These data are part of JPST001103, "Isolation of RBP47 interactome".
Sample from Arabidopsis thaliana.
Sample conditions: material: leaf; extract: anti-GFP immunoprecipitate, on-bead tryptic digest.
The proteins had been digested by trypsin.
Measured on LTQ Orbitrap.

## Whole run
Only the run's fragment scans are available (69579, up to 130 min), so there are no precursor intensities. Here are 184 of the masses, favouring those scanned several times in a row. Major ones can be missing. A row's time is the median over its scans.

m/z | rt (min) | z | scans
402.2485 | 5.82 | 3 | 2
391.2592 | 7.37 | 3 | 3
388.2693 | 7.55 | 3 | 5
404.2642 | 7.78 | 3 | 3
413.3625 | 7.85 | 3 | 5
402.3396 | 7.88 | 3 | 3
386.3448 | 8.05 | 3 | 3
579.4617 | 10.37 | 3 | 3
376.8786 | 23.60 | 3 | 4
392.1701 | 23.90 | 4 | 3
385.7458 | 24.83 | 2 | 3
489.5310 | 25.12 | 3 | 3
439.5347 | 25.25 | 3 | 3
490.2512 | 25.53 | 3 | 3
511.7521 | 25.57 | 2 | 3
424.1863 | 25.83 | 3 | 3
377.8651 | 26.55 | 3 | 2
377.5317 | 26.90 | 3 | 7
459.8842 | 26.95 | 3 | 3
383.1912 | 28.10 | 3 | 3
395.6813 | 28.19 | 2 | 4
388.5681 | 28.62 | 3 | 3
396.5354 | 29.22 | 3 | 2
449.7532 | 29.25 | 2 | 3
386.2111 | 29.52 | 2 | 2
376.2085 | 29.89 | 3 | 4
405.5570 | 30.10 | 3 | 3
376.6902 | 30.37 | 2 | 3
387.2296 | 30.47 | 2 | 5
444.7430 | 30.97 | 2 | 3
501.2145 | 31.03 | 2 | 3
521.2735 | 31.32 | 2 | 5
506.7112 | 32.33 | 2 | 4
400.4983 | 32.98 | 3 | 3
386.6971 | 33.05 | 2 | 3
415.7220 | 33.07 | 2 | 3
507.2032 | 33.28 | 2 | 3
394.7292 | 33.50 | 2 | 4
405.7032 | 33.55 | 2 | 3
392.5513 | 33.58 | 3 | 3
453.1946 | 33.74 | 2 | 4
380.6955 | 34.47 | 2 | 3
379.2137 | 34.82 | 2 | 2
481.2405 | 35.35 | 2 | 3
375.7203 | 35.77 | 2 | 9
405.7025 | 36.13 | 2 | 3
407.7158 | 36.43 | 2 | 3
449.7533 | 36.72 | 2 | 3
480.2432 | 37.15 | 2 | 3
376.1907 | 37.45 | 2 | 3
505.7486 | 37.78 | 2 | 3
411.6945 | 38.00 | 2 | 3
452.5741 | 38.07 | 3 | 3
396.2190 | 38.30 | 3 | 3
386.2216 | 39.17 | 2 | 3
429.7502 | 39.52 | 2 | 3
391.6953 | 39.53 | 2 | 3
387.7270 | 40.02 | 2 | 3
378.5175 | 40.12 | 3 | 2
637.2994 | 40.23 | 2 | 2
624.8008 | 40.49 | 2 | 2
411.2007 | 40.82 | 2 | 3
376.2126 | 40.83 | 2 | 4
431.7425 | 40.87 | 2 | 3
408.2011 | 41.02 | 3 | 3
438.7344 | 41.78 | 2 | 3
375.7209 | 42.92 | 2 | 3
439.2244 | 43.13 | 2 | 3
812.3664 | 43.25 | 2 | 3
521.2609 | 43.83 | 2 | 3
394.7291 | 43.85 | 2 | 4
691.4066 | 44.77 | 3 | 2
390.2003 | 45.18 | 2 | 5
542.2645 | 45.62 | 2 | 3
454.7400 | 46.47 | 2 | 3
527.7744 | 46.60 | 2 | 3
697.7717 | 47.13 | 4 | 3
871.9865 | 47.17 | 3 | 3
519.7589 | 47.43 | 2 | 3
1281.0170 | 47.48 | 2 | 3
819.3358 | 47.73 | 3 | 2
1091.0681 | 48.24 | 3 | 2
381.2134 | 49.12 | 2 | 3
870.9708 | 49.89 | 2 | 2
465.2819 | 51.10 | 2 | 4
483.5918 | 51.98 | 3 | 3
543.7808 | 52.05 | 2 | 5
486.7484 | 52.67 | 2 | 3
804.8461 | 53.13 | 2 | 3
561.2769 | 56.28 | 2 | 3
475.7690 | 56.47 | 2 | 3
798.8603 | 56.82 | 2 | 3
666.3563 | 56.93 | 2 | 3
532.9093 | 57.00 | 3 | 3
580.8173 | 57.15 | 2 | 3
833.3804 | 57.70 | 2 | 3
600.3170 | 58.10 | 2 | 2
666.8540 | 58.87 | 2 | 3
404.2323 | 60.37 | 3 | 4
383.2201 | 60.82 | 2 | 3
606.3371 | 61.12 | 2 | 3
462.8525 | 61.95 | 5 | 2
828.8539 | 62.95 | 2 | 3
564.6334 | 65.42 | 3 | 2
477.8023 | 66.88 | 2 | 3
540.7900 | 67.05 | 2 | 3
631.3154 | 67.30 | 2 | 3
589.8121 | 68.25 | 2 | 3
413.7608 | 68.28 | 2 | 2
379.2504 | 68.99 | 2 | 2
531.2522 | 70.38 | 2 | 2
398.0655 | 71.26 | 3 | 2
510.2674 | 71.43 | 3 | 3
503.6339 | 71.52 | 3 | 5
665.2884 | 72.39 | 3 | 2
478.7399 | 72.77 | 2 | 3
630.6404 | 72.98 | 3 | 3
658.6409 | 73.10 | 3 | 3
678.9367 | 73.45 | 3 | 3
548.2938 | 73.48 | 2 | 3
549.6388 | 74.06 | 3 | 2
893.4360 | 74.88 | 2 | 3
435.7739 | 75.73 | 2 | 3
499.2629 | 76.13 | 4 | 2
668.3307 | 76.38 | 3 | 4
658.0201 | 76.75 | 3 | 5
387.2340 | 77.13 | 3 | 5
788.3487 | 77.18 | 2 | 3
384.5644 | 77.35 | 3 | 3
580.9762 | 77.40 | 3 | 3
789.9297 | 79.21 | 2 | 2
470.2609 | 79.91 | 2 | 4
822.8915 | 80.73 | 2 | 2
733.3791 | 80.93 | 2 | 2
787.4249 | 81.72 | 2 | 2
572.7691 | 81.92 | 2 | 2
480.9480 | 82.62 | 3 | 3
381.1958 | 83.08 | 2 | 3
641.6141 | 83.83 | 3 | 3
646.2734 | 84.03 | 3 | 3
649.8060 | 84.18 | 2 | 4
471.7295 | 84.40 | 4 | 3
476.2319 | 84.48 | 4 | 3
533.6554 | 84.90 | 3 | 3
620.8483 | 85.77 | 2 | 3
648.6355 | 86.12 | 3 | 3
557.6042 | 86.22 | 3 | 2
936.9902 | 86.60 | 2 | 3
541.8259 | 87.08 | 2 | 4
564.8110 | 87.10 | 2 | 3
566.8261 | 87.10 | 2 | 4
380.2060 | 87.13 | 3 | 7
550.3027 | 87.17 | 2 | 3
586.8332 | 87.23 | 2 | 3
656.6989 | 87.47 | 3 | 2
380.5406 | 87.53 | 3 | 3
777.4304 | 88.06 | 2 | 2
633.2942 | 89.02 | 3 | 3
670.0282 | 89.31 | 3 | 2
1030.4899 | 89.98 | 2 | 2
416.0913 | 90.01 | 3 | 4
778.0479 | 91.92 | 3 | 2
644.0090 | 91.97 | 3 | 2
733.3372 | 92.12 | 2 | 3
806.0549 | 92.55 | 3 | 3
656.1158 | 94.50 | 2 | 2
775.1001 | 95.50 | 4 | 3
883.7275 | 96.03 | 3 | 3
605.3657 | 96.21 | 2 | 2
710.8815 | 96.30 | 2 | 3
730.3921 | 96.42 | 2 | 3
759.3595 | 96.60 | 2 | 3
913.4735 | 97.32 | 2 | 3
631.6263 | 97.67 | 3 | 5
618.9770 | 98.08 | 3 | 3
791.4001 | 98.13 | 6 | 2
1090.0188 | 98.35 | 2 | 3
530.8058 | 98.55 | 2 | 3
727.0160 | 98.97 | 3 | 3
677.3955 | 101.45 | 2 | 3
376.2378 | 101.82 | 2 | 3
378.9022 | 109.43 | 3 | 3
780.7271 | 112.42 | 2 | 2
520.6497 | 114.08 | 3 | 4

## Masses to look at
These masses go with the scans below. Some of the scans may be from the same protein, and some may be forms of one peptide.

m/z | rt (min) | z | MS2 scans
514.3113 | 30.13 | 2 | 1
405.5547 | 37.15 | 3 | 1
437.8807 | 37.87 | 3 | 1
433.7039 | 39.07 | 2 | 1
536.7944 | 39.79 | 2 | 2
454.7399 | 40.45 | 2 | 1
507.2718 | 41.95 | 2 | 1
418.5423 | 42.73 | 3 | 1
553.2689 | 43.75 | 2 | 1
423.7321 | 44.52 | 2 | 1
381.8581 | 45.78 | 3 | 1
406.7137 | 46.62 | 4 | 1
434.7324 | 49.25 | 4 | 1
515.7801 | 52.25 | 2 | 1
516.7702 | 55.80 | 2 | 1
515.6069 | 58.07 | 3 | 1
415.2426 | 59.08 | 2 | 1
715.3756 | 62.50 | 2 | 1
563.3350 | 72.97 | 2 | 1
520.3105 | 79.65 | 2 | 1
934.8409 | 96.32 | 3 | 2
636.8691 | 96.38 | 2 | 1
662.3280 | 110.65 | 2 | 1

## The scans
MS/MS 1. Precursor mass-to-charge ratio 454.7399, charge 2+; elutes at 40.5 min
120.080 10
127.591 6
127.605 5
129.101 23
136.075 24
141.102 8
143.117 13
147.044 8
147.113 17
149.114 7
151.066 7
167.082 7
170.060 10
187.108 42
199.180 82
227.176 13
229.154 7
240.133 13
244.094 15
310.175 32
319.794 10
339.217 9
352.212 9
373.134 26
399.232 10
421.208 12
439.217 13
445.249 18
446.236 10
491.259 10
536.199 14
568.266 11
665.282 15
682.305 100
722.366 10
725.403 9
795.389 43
Candidates, best first:
* LINEEYK [99%]
From: Histone-binding protein MSI1 (MSI1, O22467)
Annotated peaks:
129.101  y1-H2O
136.075  imm(Y)
147.113  y1
199.180  a2
227.176  b2
244.094  int. NE
310.175  y2
373.134  int. NEE
421.208  y3-H2O
439.217  y3
536.199  int. NEEY
568.266  y4
665.282  y5-NH3
682.305  y5
795.389  y6

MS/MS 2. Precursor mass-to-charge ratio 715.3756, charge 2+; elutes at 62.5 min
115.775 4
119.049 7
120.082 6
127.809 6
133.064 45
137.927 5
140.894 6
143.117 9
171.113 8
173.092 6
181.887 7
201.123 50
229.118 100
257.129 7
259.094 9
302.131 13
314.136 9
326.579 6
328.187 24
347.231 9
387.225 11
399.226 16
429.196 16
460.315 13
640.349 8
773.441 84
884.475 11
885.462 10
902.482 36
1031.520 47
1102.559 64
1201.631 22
Candidates, best first:
* VEVAEEPTDITVK [99%]
From: Nucleic acid-binding, OB-fold-like protein (At1g10590, Q9XIJ0)
Annotated peaks:
143.117  int. VA-CO
171.113  int. VA
201.123  a2
229.118  b2
259.094  int. EE
314.136  int. PTD
328.187  b3
347.231  y3
387.225  y7²⁺
399.226  b4
429.196  int. EVAE
460.315  y4
773.441  y7
884.475  y8-H2O
885.462  y8-NH3
902.482  y8
1031.520  y9
1102.559  y10
1201.631  y11

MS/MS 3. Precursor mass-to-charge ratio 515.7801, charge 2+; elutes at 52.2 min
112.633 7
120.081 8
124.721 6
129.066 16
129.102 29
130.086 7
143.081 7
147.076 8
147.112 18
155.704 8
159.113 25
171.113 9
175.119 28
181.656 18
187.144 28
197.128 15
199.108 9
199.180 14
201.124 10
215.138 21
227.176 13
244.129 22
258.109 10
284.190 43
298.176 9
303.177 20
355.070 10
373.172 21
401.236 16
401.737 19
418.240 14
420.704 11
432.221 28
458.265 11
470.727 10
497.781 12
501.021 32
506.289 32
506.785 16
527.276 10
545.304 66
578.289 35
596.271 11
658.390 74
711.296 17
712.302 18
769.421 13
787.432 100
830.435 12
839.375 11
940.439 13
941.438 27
Candidates, best first:
* SGVEIIEQR [99%]
From: Pescadillo homolog (PES, Q9LYK7)
Annotated peaks:
175.119  y1
244.129  b3
303.177  y2
373.172  b4
432.221  y3
545.304  y4
658.390  y5
769.421  y6-H2O
787.432  y6

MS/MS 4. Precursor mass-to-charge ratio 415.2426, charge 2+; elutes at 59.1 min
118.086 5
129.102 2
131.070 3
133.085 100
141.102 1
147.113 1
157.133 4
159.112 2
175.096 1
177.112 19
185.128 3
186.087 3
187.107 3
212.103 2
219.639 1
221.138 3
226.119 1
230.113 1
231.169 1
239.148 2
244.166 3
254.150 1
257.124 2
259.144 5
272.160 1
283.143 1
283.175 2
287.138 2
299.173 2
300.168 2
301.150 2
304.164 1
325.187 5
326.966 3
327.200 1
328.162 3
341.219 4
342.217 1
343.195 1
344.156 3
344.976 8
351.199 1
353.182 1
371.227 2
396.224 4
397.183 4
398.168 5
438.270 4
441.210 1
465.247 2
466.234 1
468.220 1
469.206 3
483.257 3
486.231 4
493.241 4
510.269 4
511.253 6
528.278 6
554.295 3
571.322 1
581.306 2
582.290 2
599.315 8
Candidates, best first:
* IASAANAIV [99%]
From: Large ribosomal subunit protein uL14x/uL14z/uL14y (RPL23A, P49690)
Annotated peaks:
118.086  y1
157.133  a2
185.128  b2
231.169  y2
244.166  a3
254.150  b3-H2O
272.160  b3
325.187  b4-H2O
343.195  b4
396.224  b5-H2O
510.269  b6-H2O
511.253  b6-NH3
528.278  b6
571.322  a7
581.306  b7-H2O
582.290  b7-NH3
599.315  b7

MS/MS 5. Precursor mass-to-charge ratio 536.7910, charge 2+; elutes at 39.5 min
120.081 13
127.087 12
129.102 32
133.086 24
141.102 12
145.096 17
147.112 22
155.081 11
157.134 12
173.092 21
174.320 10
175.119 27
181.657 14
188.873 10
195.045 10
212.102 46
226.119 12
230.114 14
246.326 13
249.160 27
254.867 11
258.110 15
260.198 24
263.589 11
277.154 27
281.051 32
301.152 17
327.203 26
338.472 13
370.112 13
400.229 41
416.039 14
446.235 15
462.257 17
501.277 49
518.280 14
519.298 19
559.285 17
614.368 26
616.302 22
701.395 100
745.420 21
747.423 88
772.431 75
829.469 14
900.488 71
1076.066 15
Candidates, best first:
* ATGAASLTPQR [99%]
From: Myosin-17 (XI-K, F4K5J1)
Annotated peaks:
145.096  a2
155.081  b2-H2O
173.092  b2
175.119  y1
212.102  b3-H2O
226.119  int. PQ
230.114  b3
301.152  b4
400.229  y3
501.277  y4
614.368  y5
701.395  y6
772.431  y7
900.488  y9

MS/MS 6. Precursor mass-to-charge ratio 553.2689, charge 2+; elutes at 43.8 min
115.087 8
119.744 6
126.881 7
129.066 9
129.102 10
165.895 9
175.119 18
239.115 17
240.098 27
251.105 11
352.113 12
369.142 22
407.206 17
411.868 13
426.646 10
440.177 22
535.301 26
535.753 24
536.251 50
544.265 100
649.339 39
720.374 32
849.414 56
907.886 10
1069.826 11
Candidates, best first:
* QQEALETMR [99%]
From: Myosin-17 (XI-K, F4K5J1)
Annotated peaks:
175.119  y1
239.115  b2-H2O
240.098  b2-NH3
369.142  b3-NH3
407.206  y3
440.177  b4-NH3
536.251  y4
544.265  precursor-H2O²⁺
649.339  y5
720.374  y6
849.414  y7

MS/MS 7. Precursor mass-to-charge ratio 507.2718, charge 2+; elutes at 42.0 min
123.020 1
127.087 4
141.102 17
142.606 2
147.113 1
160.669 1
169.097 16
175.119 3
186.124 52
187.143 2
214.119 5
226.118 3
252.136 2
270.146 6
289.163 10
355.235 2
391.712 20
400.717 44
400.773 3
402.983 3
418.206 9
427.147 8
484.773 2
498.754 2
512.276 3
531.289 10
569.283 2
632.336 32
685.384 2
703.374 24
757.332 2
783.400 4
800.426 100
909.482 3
Candidates, best first:
* NVPATIEGGR [99%]
From: Dihydrolipoyllysine-residue acetyltransferase component 1 of pyruvate dehydrogenase complex, mitochondrial (LTA3, Q0WQF7)
Annotated peaks:
141.102  int. PA-CO
169.097  int. PA
175.119  y1
186.124  a2
214.119  b2
252.136  int. PAT-H2O
270.146  int. PAT
289.163  y3
391.712  y8-H2O²⁺
400.717  y8²⁺
418.206  y4
498.754  precursor-NH3²⁺
531.289  y5
632.336  y6
703.374  y7
783.400  y8-NH3
800.426  y8

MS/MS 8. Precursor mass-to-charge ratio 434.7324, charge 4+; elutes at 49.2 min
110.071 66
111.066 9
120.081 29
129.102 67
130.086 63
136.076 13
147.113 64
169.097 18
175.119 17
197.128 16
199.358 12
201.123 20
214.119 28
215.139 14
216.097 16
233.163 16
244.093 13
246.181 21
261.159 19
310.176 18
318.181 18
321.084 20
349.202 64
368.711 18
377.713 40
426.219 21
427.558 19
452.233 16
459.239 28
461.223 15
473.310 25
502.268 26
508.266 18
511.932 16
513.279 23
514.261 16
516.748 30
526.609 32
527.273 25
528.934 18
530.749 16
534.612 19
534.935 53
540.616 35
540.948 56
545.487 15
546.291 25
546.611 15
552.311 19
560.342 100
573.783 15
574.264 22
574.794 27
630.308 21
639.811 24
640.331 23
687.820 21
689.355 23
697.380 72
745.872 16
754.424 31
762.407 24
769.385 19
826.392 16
Candidates, best first:
* VNELRPGTN[+0.9840]GHSLNVK [95%]
From: Nucleic acid-binding, OB-fold-like protein (At1g10590, Q9XIJ0)
Annotated peaks:
110.071  imm(H)
129.102  y1-H2O
130.086  y1-NH3
147.113  y1
201.123  int. SL
214.119  b2
216.097  int. NE-CO
244.093  int. NE
246.181  y2
349.202  y6²⁺
368.711  y7-H2O²⁺
377.713  y7²⁺
426.219  y8-H2O²⁺
427.558  y12³⁺
473.310  y4
508.266  y14³⁺
513.279  int. NELR
514.261  y10²⁺
546.291  y15³⁺
560.342  y5
697.380  y13²⁺
745.872  b14²⁺
754.424  y7

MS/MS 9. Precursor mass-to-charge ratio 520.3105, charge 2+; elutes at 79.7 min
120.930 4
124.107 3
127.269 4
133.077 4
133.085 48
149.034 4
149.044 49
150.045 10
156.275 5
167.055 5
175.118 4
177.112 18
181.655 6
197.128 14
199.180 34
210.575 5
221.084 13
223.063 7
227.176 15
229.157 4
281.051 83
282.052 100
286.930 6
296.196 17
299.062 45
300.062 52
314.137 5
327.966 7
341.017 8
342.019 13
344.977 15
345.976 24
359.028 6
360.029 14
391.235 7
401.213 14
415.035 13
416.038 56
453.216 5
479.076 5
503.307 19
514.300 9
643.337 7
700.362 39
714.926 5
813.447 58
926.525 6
Candidates, best first:
* LLLGEIPER [99%]
From: 26S proteasome non-ATPase regulatory subunit 3 homolog A (RPN3A, Q9LNU4) (or a close relative)
Annotated peaks:
175.118  y1
199.180  a2
227.176  b2
401.213  y3
514.300  y4
643.337  y5
700.362  y6
813.447  y7
926.525  y8

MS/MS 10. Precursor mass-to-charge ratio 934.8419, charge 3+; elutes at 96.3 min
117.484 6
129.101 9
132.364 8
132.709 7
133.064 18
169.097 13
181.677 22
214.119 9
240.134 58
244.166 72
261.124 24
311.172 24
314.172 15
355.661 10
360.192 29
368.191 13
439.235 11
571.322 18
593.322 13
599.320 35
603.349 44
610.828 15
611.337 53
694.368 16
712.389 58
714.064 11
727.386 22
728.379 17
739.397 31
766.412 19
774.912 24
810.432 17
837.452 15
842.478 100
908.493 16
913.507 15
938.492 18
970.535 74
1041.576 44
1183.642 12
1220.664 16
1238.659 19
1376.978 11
Candidates, best first:
* LAEPTVTPVGTTAPAAAAAAAGAPAAPYVPK [90%]
From: Eukaryotic translation initiation factor 3 subunit A (TIF3A1, Q9LD55)
Annotated peaks:
129.101  y1-H2O
169.097  int. AP
214.119  int. AAA
240.134  int. APA
244.166  y2
261.124  int. PY
311.172  int. APAA
314.172  b3
360.192  int. PYV
593.322  b6-H2O
599.320  int. PAAPYV
603.349  y5
611.337  b6
694.368  b7-H2O
712.389  b7
842.478  y8
908.493  b9
913.507  y9
970.535  y10
1041.576  y11
1183.642  y13
1220.664  b13-H2O
1238.659  b13

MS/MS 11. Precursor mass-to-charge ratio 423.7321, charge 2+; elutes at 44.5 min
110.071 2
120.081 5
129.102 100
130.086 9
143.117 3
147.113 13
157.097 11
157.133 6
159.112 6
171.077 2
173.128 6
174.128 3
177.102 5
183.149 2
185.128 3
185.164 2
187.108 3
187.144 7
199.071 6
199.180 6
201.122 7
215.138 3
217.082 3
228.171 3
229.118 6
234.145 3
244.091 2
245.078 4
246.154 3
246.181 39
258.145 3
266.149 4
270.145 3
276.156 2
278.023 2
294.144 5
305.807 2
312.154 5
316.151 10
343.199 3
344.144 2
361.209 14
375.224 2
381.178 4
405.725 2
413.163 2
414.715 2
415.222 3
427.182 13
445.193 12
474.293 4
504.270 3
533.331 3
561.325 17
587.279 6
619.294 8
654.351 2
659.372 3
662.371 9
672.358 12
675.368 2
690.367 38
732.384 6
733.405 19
Candidates, best first:
* KDVEEVK [45%]
* LLDEVEK as its M+1 isotope [15%]
* KVDEDIK [5%]
Different peptides fit this precursor.
Annotated peaks for the leading candidate:
129.102  y1-H2O
130.086  y1-NH3
147.113  y1
228.171  y2-H2O
246.181  y2
343.199  b3
375.224  y3
415.222  precursor-NH3²⁺
504.270  y4

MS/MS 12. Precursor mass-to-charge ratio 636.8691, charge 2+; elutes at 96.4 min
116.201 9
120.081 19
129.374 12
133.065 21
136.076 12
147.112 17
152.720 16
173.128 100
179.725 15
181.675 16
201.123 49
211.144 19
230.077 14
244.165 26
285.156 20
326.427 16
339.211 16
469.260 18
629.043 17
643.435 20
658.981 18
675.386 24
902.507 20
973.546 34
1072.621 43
Candidates, best first:
* TVVANIANVFPK [99%]
From: Myosin-17 (XI-K, F4K5J1)
Annotated peaks:
120.081  imm(F)
147.112  y1
173.128  a2
201.123  b2
244.165  y2
285.156  int. VAN
675.386  y6
902.507  y8
973.546  y9
1072.621  y10

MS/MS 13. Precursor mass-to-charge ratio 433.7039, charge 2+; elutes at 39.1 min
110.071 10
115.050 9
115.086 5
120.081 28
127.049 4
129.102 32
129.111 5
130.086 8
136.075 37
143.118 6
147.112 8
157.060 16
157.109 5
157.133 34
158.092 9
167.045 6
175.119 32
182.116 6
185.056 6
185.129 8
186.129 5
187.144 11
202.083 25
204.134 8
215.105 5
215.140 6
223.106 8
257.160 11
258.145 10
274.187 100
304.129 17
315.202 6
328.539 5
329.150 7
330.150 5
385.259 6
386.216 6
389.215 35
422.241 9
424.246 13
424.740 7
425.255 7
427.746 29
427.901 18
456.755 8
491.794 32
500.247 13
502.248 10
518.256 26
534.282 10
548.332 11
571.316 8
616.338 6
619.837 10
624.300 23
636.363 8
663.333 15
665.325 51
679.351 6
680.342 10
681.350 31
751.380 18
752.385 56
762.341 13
Candidates, best first:
* SNFEDVR [98%]
From: Dihydrolipoyllysine-residue acetyltransferase component 1 of pyruvate dehydrogenase complex, mitochondrial (LTA3, Q0WQF7)
Annotated peaks:
120.081  imm(F)
157.109  y1-H2O
158.092  y1-NH3
175.119  y1
185.056  b2-NH3
202.083  b2
257.160  y2-NH3
274.187  y2
389.215  y3
500.247  y4-H2O
518.256  y4
665.325  y5
762.341  y6-NH3

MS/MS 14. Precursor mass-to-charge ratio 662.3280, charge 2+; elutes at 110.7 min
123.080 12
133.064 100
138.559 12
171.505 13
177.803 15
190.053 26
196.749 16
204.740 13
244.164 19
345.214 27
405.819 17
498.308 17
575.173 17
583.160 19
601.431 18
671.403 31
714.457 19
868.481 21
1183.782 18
Candidates, best first:
* LEVRSMDM[+15.9949]TPK as its M+1 isotope [30%]
* LEVRSM[+15.9949]DMTPK as its M+1 isotope [25%]
Localization is not certain.
From: Zinc-finger homeodomain protein 9 (ZHD9, Q9LHF0), if the peptide is right
Annotated peaks for the leading candidate:
244.164  y2
345.214  y3
498.308  b4

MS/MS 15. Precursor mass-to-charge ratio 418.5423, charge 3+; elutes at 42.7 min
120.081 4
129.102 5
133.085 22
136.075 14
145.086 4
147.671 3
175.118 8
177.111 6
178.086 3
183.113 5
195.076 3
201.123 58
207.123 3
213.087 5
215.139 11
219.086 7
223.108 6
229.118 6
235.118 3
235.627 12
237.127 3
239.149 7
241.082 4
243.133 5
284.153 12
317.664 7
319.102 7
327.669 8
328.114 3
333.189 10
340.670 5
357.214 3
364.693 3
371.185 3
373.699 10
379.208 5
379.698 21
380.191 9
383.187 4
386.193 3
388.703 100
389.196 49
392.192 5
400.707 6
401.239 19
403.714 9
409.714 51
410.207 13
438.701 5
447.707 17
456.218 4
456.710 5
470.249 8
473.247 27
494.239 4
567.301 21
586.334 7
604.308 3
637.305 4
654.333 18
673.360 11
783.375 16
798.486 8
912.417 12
Candidates, best first:
* DLIEESPHSAR [99%]
From: Actin-related protein 4 (ARP4, Q84M92)
Annotated peaks:
175.118  y1
201.123  a2
229.118  b2
235.627  y4²⁺
284.153  y5²⁺
327.669  y6²⁺
333.189  y3
383.187  y7-H2O²⁺
392.192  y7²⁺
447.707  y8-H2O²⁺
456.710  y8²⁺
470.249  y4
567.301  y5
637.305  y6-NH3
654.333  y6
783.375  y7
912.417  y8

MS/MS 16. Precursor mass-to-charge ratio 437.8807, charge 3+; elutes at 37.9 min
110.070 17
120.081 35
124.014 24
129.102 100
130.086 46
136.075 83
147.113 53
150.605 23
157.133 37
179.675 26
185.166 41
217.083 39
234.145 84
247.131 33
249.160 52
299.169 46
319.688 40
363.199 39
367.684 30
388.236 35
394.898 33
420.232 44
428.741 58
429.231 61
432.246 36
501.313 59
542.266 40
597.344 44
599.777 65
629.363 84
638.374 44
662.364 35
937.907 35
Candidates, best first:
* IDEDNSHLVNR [99%]
From: Homeobox-DDT domain protein RLT1 (RLT1, F4HY56)
Annotated peaks:
110.070  imm(H)
319.688  y5²⁺
363.199  y6²⁺
388.236  y3
420.232  y7²⁺
501.313  y4
542.266  y9²⁺
599.777  y10²⁺
638.374  y5

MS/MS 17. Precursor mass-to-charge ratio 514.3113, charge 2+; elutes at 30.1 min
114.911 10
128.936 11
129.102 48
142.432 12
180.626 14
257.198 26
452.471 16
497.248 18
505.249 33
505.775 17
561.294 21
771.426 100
Candidates, best first:
* KKPLLDGEK [70%]
From: Eukaryotic translation initiation factor 3 subunit A (TIF3A1, Q9LD55), if the peptide is right
Annotated peaks:
129.102  y1-H2O
257.198  b2
561.294  y5
771.426  y7

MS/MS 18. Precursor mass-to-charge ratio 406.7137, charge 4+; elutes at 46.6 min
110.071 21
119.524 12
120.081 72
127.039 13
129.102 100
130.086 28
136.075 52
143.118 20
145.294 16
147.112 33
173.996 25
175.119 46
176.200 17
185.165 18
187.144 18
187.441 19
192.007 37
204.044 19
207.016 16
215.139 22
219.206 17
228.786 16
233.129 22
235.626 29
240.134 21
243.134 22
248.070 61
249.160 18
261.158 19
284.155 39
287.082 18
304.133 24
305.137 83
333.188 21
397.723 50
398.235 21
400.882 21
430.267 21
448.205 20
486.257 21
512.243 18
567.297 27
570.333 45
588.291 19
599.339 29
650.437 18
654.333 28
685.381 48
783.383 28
Relative to scan 15, this peptide measures about 370.22 Da heavier. Shared peaks include scan 15's y1, y3, y4²⁺, y5, y5²⁺, y6 and y7. Moved by the same mass: that scan's b2 to 599.339 (b5 here).
Candidates, best first:
* LEKDLIEESPHSAR [99%]
From: Actin-related protein 4 (ARP4, Q84M92)
Annotated peaks:
110.071  imm(H)
175.119  y1
215.139  a2
235.626  y4²⁺
243.134  b2
284.155  y5²⁺
333.188  y3
448.205  y8-NH3²⁺
486.257  b4
567.297  y5
599.339  b5
654.333  y6
783.383  y7

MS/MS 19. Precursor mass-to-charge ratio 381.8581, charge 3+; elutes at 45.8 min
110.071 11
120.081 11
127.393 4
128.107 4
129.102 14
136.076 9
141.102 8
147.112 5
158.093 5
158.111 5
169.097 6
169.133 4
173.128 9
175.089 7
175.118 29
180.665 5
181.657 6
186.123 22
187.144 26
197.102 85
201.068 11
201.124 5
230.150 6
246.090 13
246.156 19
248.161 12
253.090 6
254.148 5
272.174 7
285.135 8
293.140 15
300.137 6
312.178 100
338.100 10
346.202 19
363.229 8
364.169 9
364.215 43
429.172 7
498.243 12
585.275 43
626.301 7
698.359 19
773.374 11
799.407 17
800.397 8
Candidates, best first:
* MNVTLSADHR [99%]
From: Dihydrolipoyllysine-residue acetyltransferase component 1 of pyruvate dehydrogenase complex, mitochondrial (LTA3, Q0WQF7)
Annotated peaks:
110.071  imm(H)
158.093  y1-NH3
175.118  y1
246.090  b2
293.140  y5²⁺
312.178  y2
498.243  y4
585.275  y5
698.359  y6
799.407  y7

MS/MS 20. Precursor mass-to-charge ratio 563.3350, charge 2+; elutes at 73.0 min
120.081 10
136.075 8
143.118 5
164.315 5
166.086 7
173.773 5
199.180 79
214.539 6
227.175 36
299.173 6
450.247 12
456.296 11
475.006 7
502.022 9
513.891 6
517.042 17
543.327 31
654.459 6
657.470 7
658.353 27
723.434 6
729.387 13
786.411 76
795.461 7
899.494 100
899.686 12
Candidates, best first:
* LILGADSPAIR [99%]
From: Aspartate aminotransferase 3, chloroplastic (ASP3, P46644)
Annotated peaks:
199.180  a2
227.175  b2
450.247  y9²⁺
456.296  y4
543.327  y5
658.353  y6
729.387  y7
786.411  y8
899.494  y9

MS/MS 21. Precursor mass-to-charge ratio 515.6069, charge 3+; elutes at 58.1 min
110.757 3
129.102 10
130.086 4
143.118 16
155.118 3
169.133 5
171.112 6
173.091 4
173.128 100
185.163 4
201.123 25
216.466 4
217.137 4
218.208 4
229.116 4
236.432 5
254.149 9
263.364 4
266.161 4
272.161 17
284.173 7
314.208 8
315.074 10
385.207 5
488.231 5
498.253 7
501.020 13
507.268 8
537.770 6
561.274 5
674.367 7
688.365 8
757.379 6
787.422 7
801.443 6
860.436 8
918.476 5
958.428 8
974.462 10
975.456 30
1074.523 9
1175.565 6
Candidates, best first:
* TVAVTVNGEIYNHK [99%]
From: Asparagine synthetase [glutamine-hydrolyzing] 2 (ASN2, Q9LV77)
Annotated peaks:
129.102  y1-H2O
130.086  y1-NH3
143.118  int. VA-CO
171.112  int. VA
173.128  a2
201.123  b2
254.149  b3-H2O
266.161  y2-H2O
272.161  b3
284.173  y2
561.274  y4
674.367  y5
860.436  y7
974.462  y8

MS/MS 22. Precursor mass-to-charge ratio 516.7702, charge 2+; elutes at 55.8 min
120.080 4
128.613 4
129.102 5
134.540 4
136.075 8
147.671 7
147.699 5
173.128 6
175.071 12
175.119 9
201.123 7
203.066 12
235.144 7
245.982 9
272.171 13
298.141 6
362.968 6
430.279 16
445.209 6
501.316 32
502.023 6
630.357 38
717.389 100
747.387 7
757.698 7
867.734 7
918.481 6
Candidates, best first:
* DSLSEAAALR [99%]
From: Exocyst complex component SEC10b (SEC10b, X5JB51) (or a close relative)
Annotated peaks:
173.128  int. SL-CO
175.071  a2
175.119  y1
201.123  int. SL
203.066  b2
298.141  b3-H2O
430.279  y4
501.316  y5
630.357  y6
717.389  y7

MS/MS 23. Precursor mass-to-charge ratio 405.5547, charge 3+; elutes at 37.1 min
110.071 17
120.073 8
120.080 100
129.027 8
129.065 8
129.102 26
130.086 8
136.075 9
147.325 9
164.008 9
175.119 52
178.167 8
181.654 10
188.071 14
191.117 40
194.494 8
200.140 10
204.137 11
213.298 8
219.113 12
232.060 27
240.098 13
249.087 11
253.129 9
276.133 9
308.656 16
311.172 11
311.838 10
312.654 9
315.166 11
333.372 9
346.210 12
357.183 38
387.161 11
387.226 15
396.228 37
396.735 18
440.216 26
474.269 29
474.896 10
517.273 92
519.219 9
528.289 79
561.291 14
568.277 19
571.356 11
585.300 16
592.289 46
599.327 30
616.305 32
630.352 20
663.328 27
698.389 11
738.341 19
Candidates, best first:
* KAEQQLINDR [90%]
From: Aspartate aminotransferase 3, chloroplastic (ASP3, P46644)
Annotated peaks:
175.119  y1
200.140  b2
311.172  b3-H2O
387.161  y3-NH3
440.216  b4-NH3
517.273  y4
568.277  b5-NH3
585.300  b5
630.352  y5
698.389  b6

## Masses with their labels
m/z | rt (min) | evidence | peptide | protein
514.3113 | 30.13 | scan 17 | KKPLLDGEK (uncertain) | TIF3A1, if the peptide is right
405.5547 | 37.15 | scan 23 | KAEQQLINDR | ASP3
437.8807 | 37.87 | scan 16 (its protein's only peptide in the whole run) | IDEDNSHLVNR | RLT1 (rests on one peptide)
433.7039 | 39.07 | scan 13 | SNFEDVR | LTA3
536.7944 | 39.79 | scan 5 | ATGAASLTPQR | XI-K
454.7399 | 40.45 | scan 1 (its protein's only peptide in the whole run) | LINEEYK | MSI1 (rests on one peptide)
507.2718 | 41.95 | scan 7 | NVPATIEGGR | LTA3
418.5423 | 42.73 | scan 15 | DLIEESPHSAR | ARP4
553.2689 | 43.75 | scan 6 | QQEALETMR | XI-K
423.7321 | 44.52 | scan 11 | KDVEEVK (only a guess) | -
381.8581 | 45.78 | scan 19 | MNVTLSADHR | LTA3
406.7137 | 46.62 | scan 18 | LEKDLIEESPHSAR | ARP4
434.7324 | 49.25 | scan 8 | VNELRPGTN[+0.9840]GHSLNVK | Nucleic acid-binding, OB-fold-like protein (Q9XIJ0)
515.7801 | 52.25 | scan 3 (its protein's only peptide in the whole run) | SGVEIIEQR | PES (rests on one peptide)
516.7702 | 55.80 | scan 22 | DSLSEAAALR | SEC10b (or a close relative)
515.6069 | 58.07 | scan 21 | TVAVTVNGEIYNHK | ASN2
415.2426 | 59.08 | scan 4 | IASAANAIV | RPL23A
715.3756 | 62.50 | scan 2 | VEVAEEPTDITVK | Nucleic acid-binding, OB-fold-like protein (Q9XIJ0)
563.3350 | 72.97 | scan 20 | LILGADSPAIR | ASP3
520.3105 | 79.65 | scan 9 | LLLGEIPER | RPN3A (or a close relative)
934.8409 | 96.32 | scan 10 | LAEPTVTPVGTTAPAAAAAAAGAPAAPYVPK | TIF3A1
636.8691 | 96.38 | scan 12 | TVVANIANVFPK | XI-K
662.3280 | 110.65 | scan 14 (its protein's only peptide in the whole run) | LEVRSMDM[+15.9949]TPK as its M+1 isotope (only a guess) | ZHD9, if the peptide is right (rests on one peptide)

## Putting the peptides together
- Scans 2 and 8: 2 peptides of Nucleic acid-binding, OB-fold-like protein (At1g10590, Q9XIJ0). These scans cover residues 30-45 and 124-136 of its 153 residues.
- Scans 5, 6 and 12: 3 peptides of Myosin-17 (XI-K, F4K5J1). These scans cover residues 44-55, 926-934 and 1198-1208 of its 1531 residues.
- Scans 7, 13 and 19: 3 peptides of Dihydrolipoyllysine-residue acetyltransferase component 1 of pyruvate dehydrogenase complex, mitochondrial (LTA3, Q0WQF7). These scans cover residues 169-178, 602-611 and 627-633 of its 637 residues.
- Scans 15 and 18: 2 peptides of Actin-related protein 4 (ARP4, Q84M92). These scans cover residues 376-389 of its 441 residues.
- Scans 20 and 23: 2 peptides of Aspartate aminotransferase 3, chloroplastic (ASP3, P46644). These scans cover residues 98-107 and 129-139 of its 449 residues.